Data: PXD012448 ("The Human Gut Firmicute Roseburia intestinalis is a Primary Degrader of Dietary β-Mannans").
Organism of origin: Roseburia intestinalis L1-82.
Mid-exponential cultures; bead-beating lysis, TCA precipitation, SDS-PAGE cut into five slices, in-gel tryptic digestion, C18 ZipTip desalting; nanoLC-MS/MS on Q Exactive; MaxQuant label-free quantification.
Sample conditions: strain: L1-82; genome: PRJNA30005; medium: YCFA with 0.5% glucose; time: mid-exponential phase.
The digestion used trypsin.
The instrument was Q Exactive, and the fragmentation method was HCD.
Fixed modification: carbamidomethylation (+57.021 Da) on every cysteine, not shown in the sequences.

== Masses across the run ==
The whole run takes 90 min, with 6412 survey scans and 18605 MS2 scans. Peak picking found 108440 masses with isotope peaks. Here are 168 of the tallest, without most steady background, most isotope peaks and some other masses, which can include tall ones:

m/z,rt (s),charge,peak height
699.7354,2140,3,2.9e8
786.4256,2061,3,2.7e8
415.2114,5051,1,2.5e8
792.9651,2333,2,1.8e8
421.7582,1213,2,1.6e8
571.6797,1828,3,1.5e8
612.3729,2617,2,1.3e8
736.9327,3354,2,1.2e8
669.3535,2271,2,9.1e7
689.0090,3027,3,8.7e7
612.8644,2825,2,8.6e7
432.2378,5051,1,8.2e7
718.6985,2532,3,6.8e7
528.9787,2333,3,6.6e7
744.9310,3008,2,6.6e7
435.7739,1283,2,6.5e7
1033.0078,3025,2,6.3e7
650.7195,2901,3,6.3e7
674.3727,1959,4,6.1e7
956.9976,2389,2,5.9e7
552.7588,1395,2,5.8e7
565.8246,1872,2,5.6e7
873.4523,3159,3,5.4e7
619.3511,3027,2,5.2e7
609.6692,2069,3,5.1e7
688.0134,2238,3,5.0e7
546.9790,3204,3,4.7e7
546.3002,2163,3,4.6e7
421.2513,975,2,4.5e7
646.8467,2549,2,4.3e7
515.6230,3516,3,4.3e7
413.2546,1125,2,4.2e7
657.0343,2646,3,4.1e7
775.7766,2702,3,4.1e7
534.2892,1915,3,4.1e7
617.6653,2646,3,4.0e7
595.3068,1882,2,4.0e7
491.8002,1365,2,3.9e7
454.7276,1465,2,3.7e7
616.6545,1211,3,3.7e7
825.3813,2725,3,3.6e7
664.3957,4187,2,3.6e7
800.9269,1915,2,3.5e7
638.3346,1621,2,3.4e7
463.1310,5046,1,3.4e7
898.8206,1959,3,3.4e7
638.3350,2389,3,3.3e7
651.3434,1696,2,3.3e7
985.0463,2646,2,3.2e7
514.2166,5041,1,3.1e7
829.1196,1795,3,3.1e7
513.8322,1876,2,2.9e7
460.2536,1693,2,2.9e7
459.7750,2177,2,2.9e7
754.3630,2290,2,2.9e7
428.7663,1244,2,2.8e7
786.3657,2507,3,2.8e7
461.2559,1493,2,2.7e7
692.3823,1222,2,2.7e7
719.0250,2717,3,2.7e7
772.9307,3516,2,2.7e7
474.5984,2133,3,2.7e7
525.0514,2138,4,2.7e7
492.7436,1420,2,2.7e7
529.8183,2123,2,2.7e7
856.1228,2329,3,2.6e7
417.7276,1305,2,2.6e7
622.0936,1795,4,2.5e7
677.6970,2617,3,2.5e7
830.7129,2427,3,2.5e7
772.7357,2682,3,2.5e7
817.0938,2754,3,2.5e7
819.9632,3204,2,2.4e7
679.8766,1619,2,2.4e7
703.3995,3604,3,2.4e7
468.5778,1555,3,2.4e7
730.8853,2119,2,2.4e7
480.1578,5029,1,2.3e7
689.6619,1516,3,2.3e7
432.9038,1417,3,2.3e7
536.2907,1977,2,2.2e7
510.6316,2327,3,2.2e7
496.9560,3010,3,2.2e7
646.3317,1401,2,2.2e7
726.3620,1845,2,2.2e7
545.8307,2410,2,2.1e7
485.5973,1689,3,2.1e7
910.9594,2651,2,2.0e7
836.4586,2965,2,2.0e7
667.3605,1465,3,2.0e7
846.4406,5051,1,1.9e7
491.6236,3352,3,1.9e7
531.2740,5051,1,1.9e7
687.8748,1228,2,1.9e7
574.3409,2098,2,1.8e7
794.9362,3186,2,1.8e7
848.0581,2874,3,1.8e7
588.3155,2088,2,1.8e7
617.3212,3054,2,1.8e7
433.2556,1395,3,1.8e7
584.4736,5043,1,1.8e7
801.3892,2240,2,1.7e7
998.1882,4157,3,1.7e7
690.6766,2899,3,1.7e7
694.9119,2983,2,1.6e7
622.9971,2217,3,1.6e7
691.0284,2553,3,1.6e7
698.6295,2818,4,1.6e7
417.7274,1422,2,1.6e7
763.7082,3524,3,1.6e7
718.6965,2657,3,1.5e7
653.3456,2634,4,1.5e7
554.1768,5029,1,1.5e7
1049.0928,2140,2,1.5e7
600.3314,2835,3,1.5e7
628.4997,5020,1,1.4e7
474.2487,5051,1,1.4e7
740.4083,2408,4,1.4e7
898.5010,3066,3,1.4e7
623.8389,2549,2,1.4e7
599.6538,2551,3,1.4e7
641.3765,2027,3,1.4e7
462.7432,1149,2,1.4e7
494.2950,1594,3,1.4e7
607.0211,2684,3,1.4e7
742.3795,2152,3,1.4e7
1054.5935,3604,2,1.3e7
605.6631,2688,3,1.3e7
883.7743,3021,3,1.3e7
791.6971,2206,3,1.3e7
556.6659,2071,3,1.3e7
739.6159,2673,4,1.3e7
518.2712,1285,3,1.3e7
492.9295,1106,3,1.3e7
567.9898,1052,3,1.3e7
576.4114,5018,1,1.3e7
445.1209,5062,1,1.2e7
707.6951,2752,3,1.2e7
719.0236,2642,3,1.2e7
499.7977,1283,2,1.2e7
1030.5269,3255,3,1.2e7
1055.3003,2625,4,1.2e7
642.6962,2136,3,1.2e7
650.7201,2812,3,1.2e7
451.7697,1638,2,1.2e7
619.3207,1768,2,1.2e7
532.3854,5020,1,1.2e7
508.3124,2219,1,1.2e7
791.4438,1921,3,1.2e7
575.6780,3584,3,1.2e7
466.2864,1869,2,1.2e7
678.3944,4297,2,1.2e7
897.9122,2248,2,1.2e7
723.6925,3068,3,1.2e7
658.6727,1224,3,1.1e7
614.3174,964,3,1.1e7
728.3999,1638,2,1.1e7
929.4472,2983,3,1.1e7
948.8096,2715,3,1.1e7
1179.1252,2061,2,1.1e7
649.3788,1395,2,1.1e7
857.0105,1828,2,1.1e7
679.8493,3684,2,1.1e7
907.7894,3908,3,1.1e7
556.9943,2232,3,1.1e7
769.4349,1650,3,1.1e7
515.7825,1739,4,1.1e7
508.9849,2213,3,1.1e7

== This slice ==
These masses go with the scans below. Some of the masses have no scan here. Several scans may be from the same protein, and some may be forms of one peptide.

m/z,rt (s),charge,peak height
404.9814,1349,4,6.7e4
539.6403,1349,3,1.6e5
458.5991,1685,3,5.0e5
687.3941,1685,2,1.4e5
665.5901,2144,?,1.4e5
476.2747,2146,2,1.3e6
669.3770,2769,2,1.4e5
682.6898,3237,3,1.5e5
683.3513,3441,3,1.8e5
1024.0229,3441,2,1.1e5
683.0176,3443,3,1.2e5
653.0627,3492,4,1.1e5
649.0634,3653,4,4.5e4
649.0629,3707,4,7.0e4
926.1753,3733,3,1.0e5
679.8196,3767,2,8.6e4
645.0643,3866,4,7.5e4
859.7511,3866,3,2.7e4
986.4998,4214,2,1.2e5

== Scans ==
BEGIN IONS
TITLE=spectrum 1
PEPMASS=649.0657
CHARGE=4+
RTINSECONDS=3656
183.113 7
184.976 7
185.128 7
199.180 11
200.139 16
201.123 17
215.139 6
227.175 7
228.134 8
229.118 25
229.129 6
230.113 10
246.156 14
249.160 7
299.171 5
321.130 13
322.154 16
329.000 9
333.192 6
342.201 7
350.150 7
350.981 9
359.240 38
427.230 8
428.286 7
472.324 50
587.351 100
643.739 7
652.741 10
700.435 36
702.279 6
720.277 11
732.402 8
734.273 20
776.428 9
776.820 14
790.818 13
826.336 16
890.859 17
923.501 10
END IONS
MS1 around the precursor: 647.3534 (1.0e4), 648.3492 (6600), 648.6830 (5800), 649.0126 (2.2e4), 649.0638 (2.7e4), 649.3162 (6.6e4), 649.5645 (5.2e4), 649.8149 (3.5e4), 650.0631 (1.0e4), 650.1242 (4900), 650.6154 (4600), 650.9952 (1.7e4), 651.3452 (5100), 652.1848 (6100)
Sequence: WYADHDM(ox)HTMYIAEIIDILAR [weak]; alternatively WYADHDMHTM(ox)YIAEIIDILAR [weak]
From: Flavoredoxin (flr_1, C7GDU6)
Fragment ions (top candidate): 185.128 is int IA, 199.180 is int II-CO, 201.123 is int ID-CO, 227.175 is int II, 229.118 is int ID, 229.129 is y2-NH3, 246.156 is y2, 322.154 is a2, 342.201 is int IID, 350.150 is b2, 359.240 is y3, 472.324 is y4, 587.351 is y5, 643.739 is b10-H2O 2+, 652.741 is b10 2+, 700.435 is y6, 734.273 is b11 2+, 790.818 is b12 2+, 826.336 is b13 2+, 890.859 is b14 2+

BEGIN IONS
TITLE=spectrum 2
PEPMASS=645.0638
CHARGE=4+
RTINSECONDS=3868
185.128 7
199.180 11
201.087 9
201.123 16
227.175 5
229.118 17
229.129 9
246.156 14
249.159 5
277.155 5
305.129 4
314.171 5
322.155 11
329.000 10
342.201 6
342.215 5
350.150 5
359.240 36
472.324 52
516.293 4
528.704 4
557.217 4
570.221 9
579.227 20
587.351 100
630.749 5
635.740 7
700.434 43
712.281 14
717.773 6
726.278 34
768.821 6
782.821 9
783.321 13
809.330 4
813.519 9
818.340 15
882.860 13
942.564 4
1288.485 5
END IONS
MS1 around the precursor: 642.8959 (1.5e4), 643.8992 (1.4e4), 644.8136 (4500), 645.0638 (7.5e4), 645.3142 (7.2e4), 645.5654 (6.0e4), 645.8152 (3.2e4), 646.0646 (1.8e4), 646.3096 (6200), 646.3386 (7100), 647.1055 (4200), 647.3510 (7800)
Sequence: WYADHDMHTMYIAEIIDILAR [very strong]
From: Flavoredoxin (flr_1, C7GDU6)
Fragment ions: 185.128 is int IA, 199.180 is int II-CO, 201.087 is int AE, 201.123 is int ID-CO, 227.175 is int II, 229.118 is int ID, 229.129 is y2-NH3, 246.156 is y2, 249.159 is int YI-CO, 277.155 is int YI, 314.171 is int IAE, 322.155 is a2, 342.201 is int IID, 342.215 is y3-NH3, 350.150 is b2, 359.240 is y3, 472.324 is y4, 528.704 is b8 2+, 570.221 is b9-H2O 2+, 579.227 is b9 2+, 587.351 is y5, 635.740 is b10-H2O 2+, 700.434 is y6, 726.278 is b11 2+, 782.821 is b12 2+, 783.321 is b12 2+ isotope, 809.330 is b13-H2O 2+, 813.519 is y7, 818.340 is b13 2+, 882.860 is b14 2+, 942.564 is y8, 1288.485 is b10

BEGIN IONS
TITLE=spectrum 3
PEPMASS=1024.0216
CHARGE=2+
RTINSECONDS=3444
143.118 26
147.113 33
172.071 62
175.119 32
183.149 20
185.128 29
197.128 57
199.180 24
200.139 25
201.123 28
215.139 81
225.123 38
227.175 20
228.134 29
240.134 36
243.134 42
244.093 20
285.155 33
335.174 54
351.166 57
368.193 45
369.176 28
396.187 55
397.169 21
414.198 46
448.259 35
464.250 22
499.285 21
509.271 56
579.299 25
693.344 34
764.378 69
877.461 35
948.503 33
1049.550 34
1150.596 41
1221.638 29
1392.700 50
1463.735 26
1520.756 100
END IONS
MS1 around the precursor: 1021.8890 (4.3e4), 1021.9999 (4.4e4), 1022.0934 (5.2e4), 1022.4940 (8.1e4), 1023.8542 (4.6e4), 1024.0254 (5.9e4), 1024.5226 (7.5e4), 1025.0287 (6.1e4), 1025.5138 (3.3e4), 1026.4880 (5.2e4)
Sequence: EIGNIGAGNATTAIANMLGMK [very strong]
From: CheC-like family protein (cheC, C7GBT2)
Fragment ions: 147.113 is y1, 172.071 is int GN, 185.128 is int AI, 200.139 is int NI-CO, 215.139 is a2, 225.123 is b2-H2O, 228.134 is int NI, 243.134 is b2, 285.155 is int IGN, 335.174 is y3, 396.187 is b4-H2O, 397.169 is b4-NH3, 414.198 is b4, 448.259 is y4, 509.271 is b5-H2O, 579.299 is y5, 693.344 is y6, 764.378 is y7, 877.461 is y8, 948.503 is y9, 1049.550 is y10, 1150.596 is y11, 1221.638 is y12, 1392.700 is y14, 1463.735 is y15, 1520.756 is y16

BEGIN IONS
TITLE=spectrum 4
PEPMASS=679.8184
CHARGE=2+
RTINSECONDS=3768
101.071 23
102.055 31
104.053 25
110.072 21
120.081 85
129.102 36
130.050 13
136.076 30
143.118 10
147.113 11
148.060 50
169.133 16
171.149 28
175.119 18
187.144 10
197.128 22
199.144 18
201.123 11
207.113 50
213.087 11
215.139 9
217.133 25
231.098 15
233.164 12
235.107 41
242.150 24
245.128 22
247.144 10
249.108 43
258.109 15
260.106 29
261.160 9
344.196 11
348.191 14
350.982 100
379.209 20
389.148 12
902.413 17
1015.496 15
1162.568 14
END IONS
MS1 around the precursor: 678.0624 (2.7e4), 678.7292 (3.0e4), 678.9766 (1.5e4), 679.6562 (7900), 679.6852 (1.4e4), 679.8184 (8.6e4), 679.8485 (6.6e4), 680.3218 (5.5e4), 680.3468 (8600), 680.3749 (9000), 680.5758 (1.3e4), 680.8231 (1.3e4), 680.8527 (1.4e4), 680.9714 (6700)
Sequence: SFIQFVMQETE [strong]
From: LysR substrate binding domain protein (ROSINTL182_06297, C7G8S1)
Fragment ions: 101.071 is immonium Q, 102.055 is immonium E, 104.053 is immonium M, 120.081 is immonium F, 130.050 is y1-H2O, 148.060 is y1, 207.113 is a2, 231.098 is y2-H2O, 235.107 is b2, 249.108 is y2, 348.191 is b3, 389.148 is int MQE

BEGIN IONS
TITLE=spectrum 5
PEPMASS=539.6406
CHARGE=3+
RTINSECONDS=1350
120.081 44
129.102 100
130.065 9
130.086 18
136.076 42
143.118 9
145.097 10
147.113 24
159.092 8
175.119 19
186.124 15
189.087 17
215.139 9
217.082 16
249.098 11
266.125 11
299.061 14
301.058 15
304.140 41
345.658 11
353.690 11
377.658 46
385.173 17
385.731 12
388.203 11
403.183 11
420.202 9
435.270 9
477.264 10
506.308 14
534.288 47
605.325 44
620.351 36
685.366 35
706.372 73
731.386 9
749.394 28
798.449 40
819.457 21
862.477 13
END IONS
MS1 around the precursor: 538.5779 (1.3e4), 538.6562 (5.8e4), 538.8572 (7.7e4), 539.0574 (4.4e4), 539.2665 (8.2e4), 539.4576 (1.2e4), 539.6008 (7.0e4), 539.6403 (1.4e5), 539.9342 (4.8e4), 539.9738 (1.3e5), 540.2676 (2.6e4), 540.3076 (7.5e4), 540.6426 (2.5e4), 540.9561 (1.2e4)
Sequence: IGKEWALLTAGSKDK [very strong]
From: Flavoredoxin (flr_1, C7GDU6)
Fragment ions: 129.102 is y1-H2O, 130.086 is y1-NH3, 143.118 is a2, 147.113 is y1, 159.092 is immonium W, 353.690 is y7 2+, 477.264 is y4, 534.288 is y5, 605.325 is y6, 685.366 is b6, 706.372 is y7, 798.449 is b7, 819.457 is y8
Probably mixed in: HQHFGM(ox)IENAFIR, 3+, precursor 539.27. Ions: 175.119 is y1, 266.125 is b2, 403.183 is b3, 435.270 is y3, 506.308 is y4, 620.351 is y5, 749.394 is y6, 862.477 is y7

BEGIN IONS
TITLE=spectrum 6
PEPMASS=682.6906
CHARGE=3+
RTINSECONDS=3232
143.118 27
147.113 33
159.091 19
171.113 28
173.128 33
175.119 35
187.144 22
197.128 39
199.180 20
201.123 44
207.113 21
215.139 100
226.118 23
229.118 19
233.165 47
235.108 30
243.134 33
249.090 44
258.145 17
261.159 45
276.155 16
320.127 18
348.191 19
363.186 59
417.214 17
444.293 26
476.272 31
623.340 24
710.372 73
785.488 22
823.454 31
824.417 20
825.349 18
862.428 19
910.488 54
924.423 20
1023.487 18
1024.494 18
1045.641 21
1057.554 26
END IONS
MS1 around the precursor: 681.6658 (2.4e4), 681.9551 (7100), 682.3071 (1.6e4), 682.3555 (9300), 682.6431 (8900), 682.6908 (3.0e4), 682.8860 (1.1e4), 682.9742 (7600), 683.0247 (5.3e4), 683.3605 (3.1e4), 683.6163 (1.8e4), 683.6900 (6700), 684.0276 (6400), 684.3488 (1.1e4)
Sequence: ELIDKNEFFSLSFLSEK [very strong]
From: Flavoredoxin (flr_1, C7GDU6)
Fragment ions: 147.113 is y1, 173.128 is int SL-CO, 201.123 is int SL, 207.113 is int FS-CO, 215.139 is a2, 229.118 is int ID, 233.165 is int FL-CO, 235.108 is int FS, 243.134 is b2, 258.145 is y2-H2O, 261.159 is int FL, 276.155 is y2, 348.191 is b6-H2O 2+, 363.186 is y3, 476.272 is y4, 623.340 is y5, 710.372 is y6, 823.454 is y7, 824.417 is b7-H2O, 910.488 is y8, 1057.554 is y9

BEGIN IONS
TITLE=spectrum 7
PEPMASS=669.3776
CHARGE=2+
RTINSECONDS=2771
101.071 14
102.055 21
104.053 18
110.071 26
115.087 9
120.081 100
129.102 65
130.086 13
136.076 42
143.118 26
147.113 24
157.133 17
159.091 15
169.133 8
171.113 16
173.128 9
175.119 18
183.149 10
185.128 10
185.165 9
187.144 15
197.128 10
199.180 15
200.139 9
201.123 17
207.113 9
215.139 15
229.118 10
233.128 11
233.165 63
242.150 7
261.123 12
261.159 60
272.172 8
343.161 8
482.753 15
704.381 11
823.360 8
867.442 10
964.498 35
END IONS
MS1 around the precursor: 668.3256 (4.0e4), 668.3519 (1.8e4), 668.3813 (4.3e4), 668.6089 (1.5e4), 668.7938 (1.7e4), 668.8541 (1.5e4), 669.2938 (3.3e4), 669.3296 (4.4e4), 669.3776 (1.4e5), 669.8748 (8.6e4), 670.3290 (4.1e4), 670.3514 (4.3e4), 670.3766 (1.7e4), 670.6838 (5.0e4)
Sequence: IFLPYVEESLK [strong]
From: LysR substrate binding domain protein (ROSINTL182_06297, C7G8S1)
Fragment ions: 102.055 is immonium E, 120.081 is immonium F, 129.102 is y1-H2O, 130.086 is y1-NH3, 136.076 is immonium Y, 147.113 is y1, 173.128 is int SL-CO, 201.123 is int SL, 229.118 is int VE, 233.128 is int PY-CO, 233.165 is a2, 261.123 is int PY, 261.159 is b2, 482.753 is y8 2+, 704.381 is y6, 867.442 is y7, 964.498 is y8

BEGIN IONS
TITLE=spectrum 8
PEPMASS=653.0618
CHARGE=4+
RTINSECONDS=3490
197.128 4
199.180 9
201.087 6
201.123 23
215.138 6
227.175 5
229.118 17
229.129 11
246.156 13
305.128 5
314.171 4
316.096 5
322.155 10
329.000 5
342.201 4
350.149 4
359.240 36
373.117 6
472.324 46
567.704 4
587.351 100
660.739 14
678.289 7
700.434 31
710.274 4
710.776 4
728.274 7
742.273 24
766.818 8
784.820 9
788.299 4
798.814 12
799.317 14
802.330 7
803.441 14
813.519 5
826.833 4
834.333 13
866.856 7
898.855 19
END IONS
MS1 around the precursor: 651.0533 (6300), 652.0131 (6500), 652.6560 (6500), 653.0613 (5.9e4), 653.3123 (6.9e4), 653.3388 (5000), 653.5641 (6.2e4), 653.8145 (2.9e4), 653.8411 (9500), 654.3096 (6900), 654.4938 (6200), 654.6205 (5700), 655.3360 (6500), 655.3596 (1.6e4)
Relative to scan 2, the neutral mass is about 31.99 Da heavier. Shared peaks include scan 2's b2, y2, y3, y4, y5, y6 and y7. Shifted by that mass, divided by the ion's charge: scan 2's b11 2+ to 742.273, b12 2+ to 798.814, b13 2+ to 834.333, b14 2+ to 898.855.
Sequence: WYADHDM(ox)HTM(ox)YIAEIIDILAR [very strong]
From: Flavoredoxin (flr_1, C7GDU6)
Fragment ions: 199.180 is int II-CO, 201.087 is int AE, 201.123 is int ID-CO, 227.175 is int II, 229.118 is int ID, 229.129 is y2-NH3, 246.156 is y2, 314.171 is int IAE, 322.155 is a2, 342.201 is int IID, 350.149 is b2, 359.240 is y3, 472.324 is y4, 587.351 is y5, 660.739 is b10 2+, 700.434 is y6, 742.273 is b11 2+, 788.299 is b6, 798.814 is b12 2+, 799.317 is b12 2+ isotope, 813.519 is y7, 834.333 is b13 2+, 898.855 is b14 2+

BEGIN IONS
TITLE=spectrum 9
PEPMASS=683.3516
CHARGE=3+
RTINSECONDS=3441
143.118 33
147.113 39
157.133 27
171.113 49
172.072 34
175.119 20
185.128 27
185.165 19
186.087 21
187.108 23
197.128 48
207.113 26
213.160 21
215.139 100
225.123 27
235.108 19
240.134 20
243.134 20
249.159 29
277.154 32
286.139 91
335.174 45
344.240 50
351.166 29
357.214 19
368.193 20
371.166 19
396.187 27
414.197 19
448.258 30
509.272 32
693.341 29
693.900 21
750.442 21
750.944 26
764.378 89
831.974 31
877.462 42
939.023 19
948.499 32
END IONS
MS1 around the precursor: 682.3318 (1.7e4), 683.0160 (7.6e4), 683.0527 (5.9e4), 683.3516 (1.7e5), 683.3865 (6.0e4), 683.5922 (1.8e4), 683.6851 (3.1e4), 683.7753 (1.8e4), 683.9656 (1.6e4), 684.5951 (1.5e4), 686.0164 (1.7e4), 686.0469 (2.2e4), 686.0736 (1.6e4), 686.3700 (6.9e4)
Sequence: EIGNIGAGNATTAIANMLGMK with an M+1 precursor [strong]
From: CheC-like family protein (cheC, C7GBT2)
Fragment ions: 143.118 is int IG-CO, 147.113 is y1, 157.133 is int AI-CO, 171.113 is int IG, 172.072 is int GN, 185.128 is int AI, 186.087 is int NA, 215.139 is a2, 225.123 is b2-H2O, 243.134 is b2, 335.174 is y3, 357.214 is int TAIA, 396.187 is b4-H2O, 414.197 is b4, 448.258 is y4, 509.272 is b5-H2O, 693.341 is y6, 764.378 is y7, 877.462 is y8, 948.499 is y9

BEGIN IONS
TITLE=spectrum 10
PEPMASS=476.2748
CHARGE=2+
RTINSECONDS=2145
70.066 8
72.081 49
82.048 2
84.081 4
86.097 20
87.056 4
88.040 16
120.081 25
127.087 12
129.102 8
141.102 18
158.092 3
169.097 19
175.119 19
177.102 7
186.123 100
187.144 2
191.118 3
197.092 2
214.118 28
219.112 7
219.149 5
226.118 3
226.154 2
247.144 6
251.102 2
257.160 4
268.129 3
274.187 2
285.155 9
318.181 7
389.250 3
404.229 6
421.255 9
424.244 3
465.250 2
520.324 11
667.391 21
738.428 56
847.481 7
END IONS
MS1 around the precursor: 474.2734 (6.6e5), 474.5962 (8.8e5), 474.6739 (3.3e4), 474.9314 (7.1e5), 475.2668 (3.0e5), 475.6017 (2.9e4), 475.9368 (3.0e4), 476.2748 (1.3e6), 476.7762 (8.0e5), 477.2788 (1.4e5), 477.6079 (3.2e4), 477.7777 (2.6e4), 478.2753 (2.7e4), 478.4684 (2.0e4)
Sequence: NVAFVFVR [very strong]
From: Flavoredoxin (flr_1, C7GDU6)
Fragment ions: 72.081 is immonium V, 87.056 is a1, 120.081 is immonium F, 158.092 is y1-NH3, 175.119 is y1, 186.123 is a2, 191.118 is int AF-CO, 197.092 is b2-NH3, 214.118 is b2, 219.112 is int AF, 219.149 is int FV-CO, 247.144 is int FV, 257.160 is a3, 268.129 is b3-NH3, 274.187 is y2, 285.155 is b3, 318.181 is int VAF, 404.229 is y3-NH3, 421.255 is y3, 465.250 is int AFVF, 520.324 is y4, 667.391 is y5, 738.428 is y6

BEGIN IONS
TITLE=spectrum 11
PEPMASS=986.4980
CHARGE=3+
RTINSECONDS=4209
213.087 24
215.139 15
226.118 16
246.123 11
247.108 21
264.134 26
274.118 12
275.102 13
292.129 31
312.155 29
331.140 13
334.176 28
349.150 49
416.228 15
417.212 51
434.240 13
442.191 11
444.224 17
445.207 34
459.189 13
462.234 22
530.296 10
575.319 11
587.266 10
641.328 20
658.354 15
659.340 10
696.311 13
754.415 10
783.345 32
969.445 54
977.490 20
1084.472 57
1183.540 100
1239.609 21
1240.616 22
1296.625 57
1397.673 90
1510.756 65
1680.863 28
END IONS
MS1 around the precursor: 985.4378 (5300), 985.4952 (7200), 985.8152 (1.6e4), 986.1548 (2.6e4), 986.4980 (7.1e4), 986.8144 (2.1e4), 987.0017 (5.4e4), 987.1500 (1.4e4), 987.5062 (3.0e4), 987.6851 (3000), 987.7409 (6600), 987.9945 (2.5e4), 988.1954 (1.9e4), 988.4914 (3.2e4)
Sequence: unassigned
Several fragments fit a peptide of similar m/z: QYGILTIVDSVSGMFGER, 2+, precursor 986.50. Ions: 292.129 is b2, 349.150 is b3, 462.234 is b4, 575.319 is b5, 696.311 is y6, 783.345 is y7, 969.445 is y9, 1084.472 is y10, 1183.540 is y11, 1296.625 is y12, 1397.673 is y13, 1510.756 is y14, 1680.863 is y16

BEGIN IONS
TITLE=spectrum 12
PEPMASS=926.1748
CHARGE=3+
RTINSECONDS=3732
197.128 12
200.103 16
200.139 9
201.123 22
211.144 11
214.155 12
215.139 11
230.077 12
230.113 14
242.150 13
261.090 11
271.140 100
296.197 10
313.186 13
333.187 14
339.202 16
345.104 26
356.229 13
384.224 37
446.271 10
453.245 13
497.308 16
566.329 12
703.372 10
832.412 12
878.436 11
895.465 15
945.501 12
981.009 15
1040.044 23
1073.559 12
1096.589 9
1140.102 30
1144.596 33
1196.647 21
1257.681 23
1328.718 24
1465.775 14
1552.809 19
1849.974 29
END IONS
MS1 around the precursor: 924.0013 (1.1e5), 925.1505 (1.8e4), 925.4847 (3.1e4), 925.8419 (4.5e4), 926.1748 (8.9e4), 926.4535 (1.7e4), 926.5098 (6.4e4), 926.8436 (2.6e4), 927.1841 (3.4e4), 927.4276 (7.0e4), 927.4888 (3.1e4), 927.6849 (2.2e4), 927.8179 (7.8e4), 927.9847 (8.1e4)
Sequence: AAQILSITQPSLSHAIAQLEQELGTR with an M+1 precursor [very strong]
From: LysR substrate binding domain protein (ROSINTL182_06297, C7G8S1)
Fragment ions: 197.128 is int IT-H2O, 200.103 is int AQ, 201.123 is int LS, 214.155 is int QI-CO, 215.139 is int IT, 230.113 is int TQ, 242.150 is int QI, 271.140 is b3, 313.186 is int AQI, 333.187 is y3, 356.229 is a4, 384.224 is b4, 446.271 is y4, 497.308 is b5, 566.329 is b6-H2O, 703.372 is y6, 832.412 is y7, 945.501 is y8, 981.009 is y18-NH3 2+, 1040.044 is y19 2+, 1073.559 is y9, 1096.589 is y20 2+, 1140.102 is y21 2+, 1144.596 is y10, 1196.647 is y22 2+, 1257.681 is y11, 1328.718 is y12, 1465.775 is y13, 1552.809 is y14, 1849.974 is y17

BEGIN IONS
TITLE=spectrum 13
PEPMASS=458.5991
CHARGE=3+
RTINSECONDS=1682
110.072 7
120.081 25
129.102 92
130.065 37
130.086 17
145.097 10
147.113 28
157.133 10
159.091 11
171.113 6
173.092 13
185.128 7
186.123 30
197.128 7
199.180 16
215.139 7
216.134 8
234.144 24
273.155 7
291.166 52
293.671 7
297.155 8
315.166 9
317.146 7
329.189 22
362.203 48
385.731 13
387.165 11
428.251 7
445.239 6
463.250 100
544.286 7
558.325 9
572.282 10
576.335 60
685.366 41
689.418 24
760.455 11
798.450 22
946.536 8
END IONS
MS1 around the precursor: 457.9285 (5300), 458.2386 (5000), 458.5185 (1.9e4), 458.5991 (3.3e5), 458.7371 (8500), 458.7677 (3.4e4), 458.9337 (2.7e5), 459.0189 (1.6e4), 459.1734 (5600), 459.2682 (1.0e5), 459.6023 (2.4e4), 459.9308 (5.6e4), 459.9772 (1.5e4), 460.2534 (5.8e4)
Against scan 5, the neutral mass is about 243.12 Da lighter. Recurring here: scan 5's b6, b7 and y1. Shifted by that mass: that scan's y4 to 234.144 (y2 here), y5 to 291.166 (y3 here), y6 to 362.203 (y4 here), y7 to 463.250 (y5 here), y8 to 576.335 (y6 here).
Sequence: IGKEWALLTAGSK [very strong]
From: Flavoredoxin (flr_1, C7GDU6)
Fragment ions: 129.102 is y1-H2O, 130.086 is y1-NH3, 147.113 is y1, 157.133 is int AL-CO, 159.091 is immonium W, 171.113 is b2, 173.092 is y4-NH3 2+, 185.128 is int AL, 186.123 is int GK, 197.128 is int LT-H2O, 215.139 is int LT, 216.134 is y2-H2O, 234.144 is y2, 273.155 is y3-H2O, 291.166 is y3, 297.155 is int GKE-H2O, 315.166 is int GKE, 317.146 is int TAGS, 362.203 is y4, 387.165 is int EWA, 428.251 is b4, 445.239 is y5-H2O, 463.250 is y5, 558.325 is y6-H2O, 576.335 is y6, 685.366 is b6, 689.418 is y7, 760.455 is y8, 798.450 is b7, 946.536 is y9

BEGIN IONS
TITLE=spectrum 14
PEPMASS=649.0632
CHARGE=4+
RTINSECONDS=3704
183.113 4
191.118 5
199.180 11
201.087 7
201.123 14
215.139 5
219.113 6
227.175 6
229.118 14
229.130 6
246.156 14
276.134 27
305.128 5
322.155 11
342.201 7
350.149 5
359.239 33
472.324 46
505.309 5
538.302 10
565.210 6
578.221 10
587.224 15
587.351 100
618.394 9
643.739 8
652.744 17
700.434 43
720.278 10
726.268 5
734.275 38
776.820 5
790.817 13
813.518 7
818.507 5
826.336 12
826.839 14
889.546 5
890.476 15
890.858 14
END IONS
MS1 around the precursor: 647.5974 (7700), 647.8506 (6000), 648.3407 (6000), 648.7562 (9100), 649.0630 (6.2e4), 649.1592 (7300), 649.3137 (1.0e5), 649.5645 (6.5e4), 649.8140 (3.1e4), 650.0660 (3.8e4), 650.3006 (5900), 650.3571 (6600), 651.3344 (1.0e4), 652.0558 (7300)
Against scan 8, the neutral mass is about 15.99 Da lighter. The peaks in common include that scan's b2, y2, y3, y4, y5, y6 and y7. Moved by the same mass, divided by the ion's charge: that scan's b10 2+ to 652.744, b11 2+ to 734.275, b12 2+ to 790.817, b13 2+ to 826.336, b14 2+ to 890.858.
Sequence: WYADHDM(ox)HTMYIAEIIDILAR [strong]; alternatively WYADHDMHTM(ox)YIAEIIDILAR [very weak]
From: Flavoredoxin (flr_1, C7GDU6)
Fragment ions (top candidate): 199.180 is int II-CO, 201.087 is int AE, 201.123 is int ID-CO, 227.175 is int II, 229.118 is int ID, 229.130 is y2-NH3, 246.156 is y2, 322.155 is a2, 342.201 is int IID, 350.149 is b2, 359.239 is y3, 472.324 is y4, 578.221 is b9-H2O 2+, 587.224 is b9 2+, 587.351 is y5, 643.739 is b10-H2O 2+, 652.744 is b10 2+, 700.434 is y6, 734.275 is b11 2+, 790.817 is b12 2+, 813.518 is y7, 826.336 is b13 2+, 826.839 is b13 2+ isotope, 890.858 is b14 2+

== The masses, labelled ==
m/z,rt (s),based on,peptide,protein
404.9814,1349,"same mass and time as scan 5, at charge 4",IGKEWALLTAGSKDK,Flavoredoxin (C7GDU6)
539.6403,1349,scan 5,IGKEWALLTAGSKDK,Flavoredoxin (C7GDU6)
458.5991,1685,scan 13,IGKEWALLTAGSK,Flavoredoxin (C7GDU6)
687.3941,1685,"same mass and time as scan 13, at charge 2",IGKEWALLTAGSK,Flavoredoxin (C7GDU6)
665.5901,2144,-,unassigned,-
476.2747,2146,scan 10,NVAFVFVR,Flavoredoxin (C7GDU6)
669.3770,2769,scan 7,IFLPYVEESLK,LysR substrate binding domain protein (C7G8S1)
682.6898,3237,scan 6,ELIDKNEFFSLSFLSEK,Flavoredoxin (C7GDU6)
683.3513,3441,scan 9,EIGNIGAGNATTAIANMLGMK with an M+1 precursor,cheC
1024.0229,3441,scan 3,EIGNIGAGNATTAIANMLGMK,cheC
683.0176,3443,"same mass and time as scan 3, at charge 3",EIGNIGAGNATTAIANMLGMK,cheC
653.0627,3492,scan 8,WYADHDM(ox)HTM(ox)YIAEIIDILAR,Flavoredoxin (C7GDU6)
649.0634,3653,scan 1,WYADHDM(ox)HTMYIAEIIDILAR (site uncertain),Flavoredoxin (C7GDU6)
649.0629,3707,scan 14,WYADHDM(ox)HTMYIAEIIDILAR (site uncertain),Flavoredoxin (C7GDU6)
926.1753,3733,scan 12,AAQILSITQPSLSHAIAQLEQELGTR with an M+1 precursor,LysR substrate binding domain protein (C7G8S1)
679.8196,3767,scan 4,SFIQFVMQETE,LysR substrate binding domain protein (C7G8S1)
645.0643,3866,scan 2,WYADHDMHTMYIAEIIDILAR,Flavoredoxin (C7GDU6)
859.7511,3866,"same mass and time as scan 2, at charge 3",WYADHDMHTMYIAEIIDILAR,Flavoredoxin (C7GDU6)
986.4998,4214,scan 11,unassigned,-

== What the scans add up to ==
- Scans 1, 2, 5, 6, 8, 10, 13 and 14: 5 peptides of Flavoredoxin (flr_1, C7GDU6). These scans cover residues 20-34, 52-59, 66-82 and 149-169 of its 169 residues.
- Scans 4, 7 and 12: 3 peptides of LysR substrate binding domain protein (ROSINTL182_06297, C7G8S1). These scans cover residues 32-57, 74-84 and 294-304 of its 304 residues.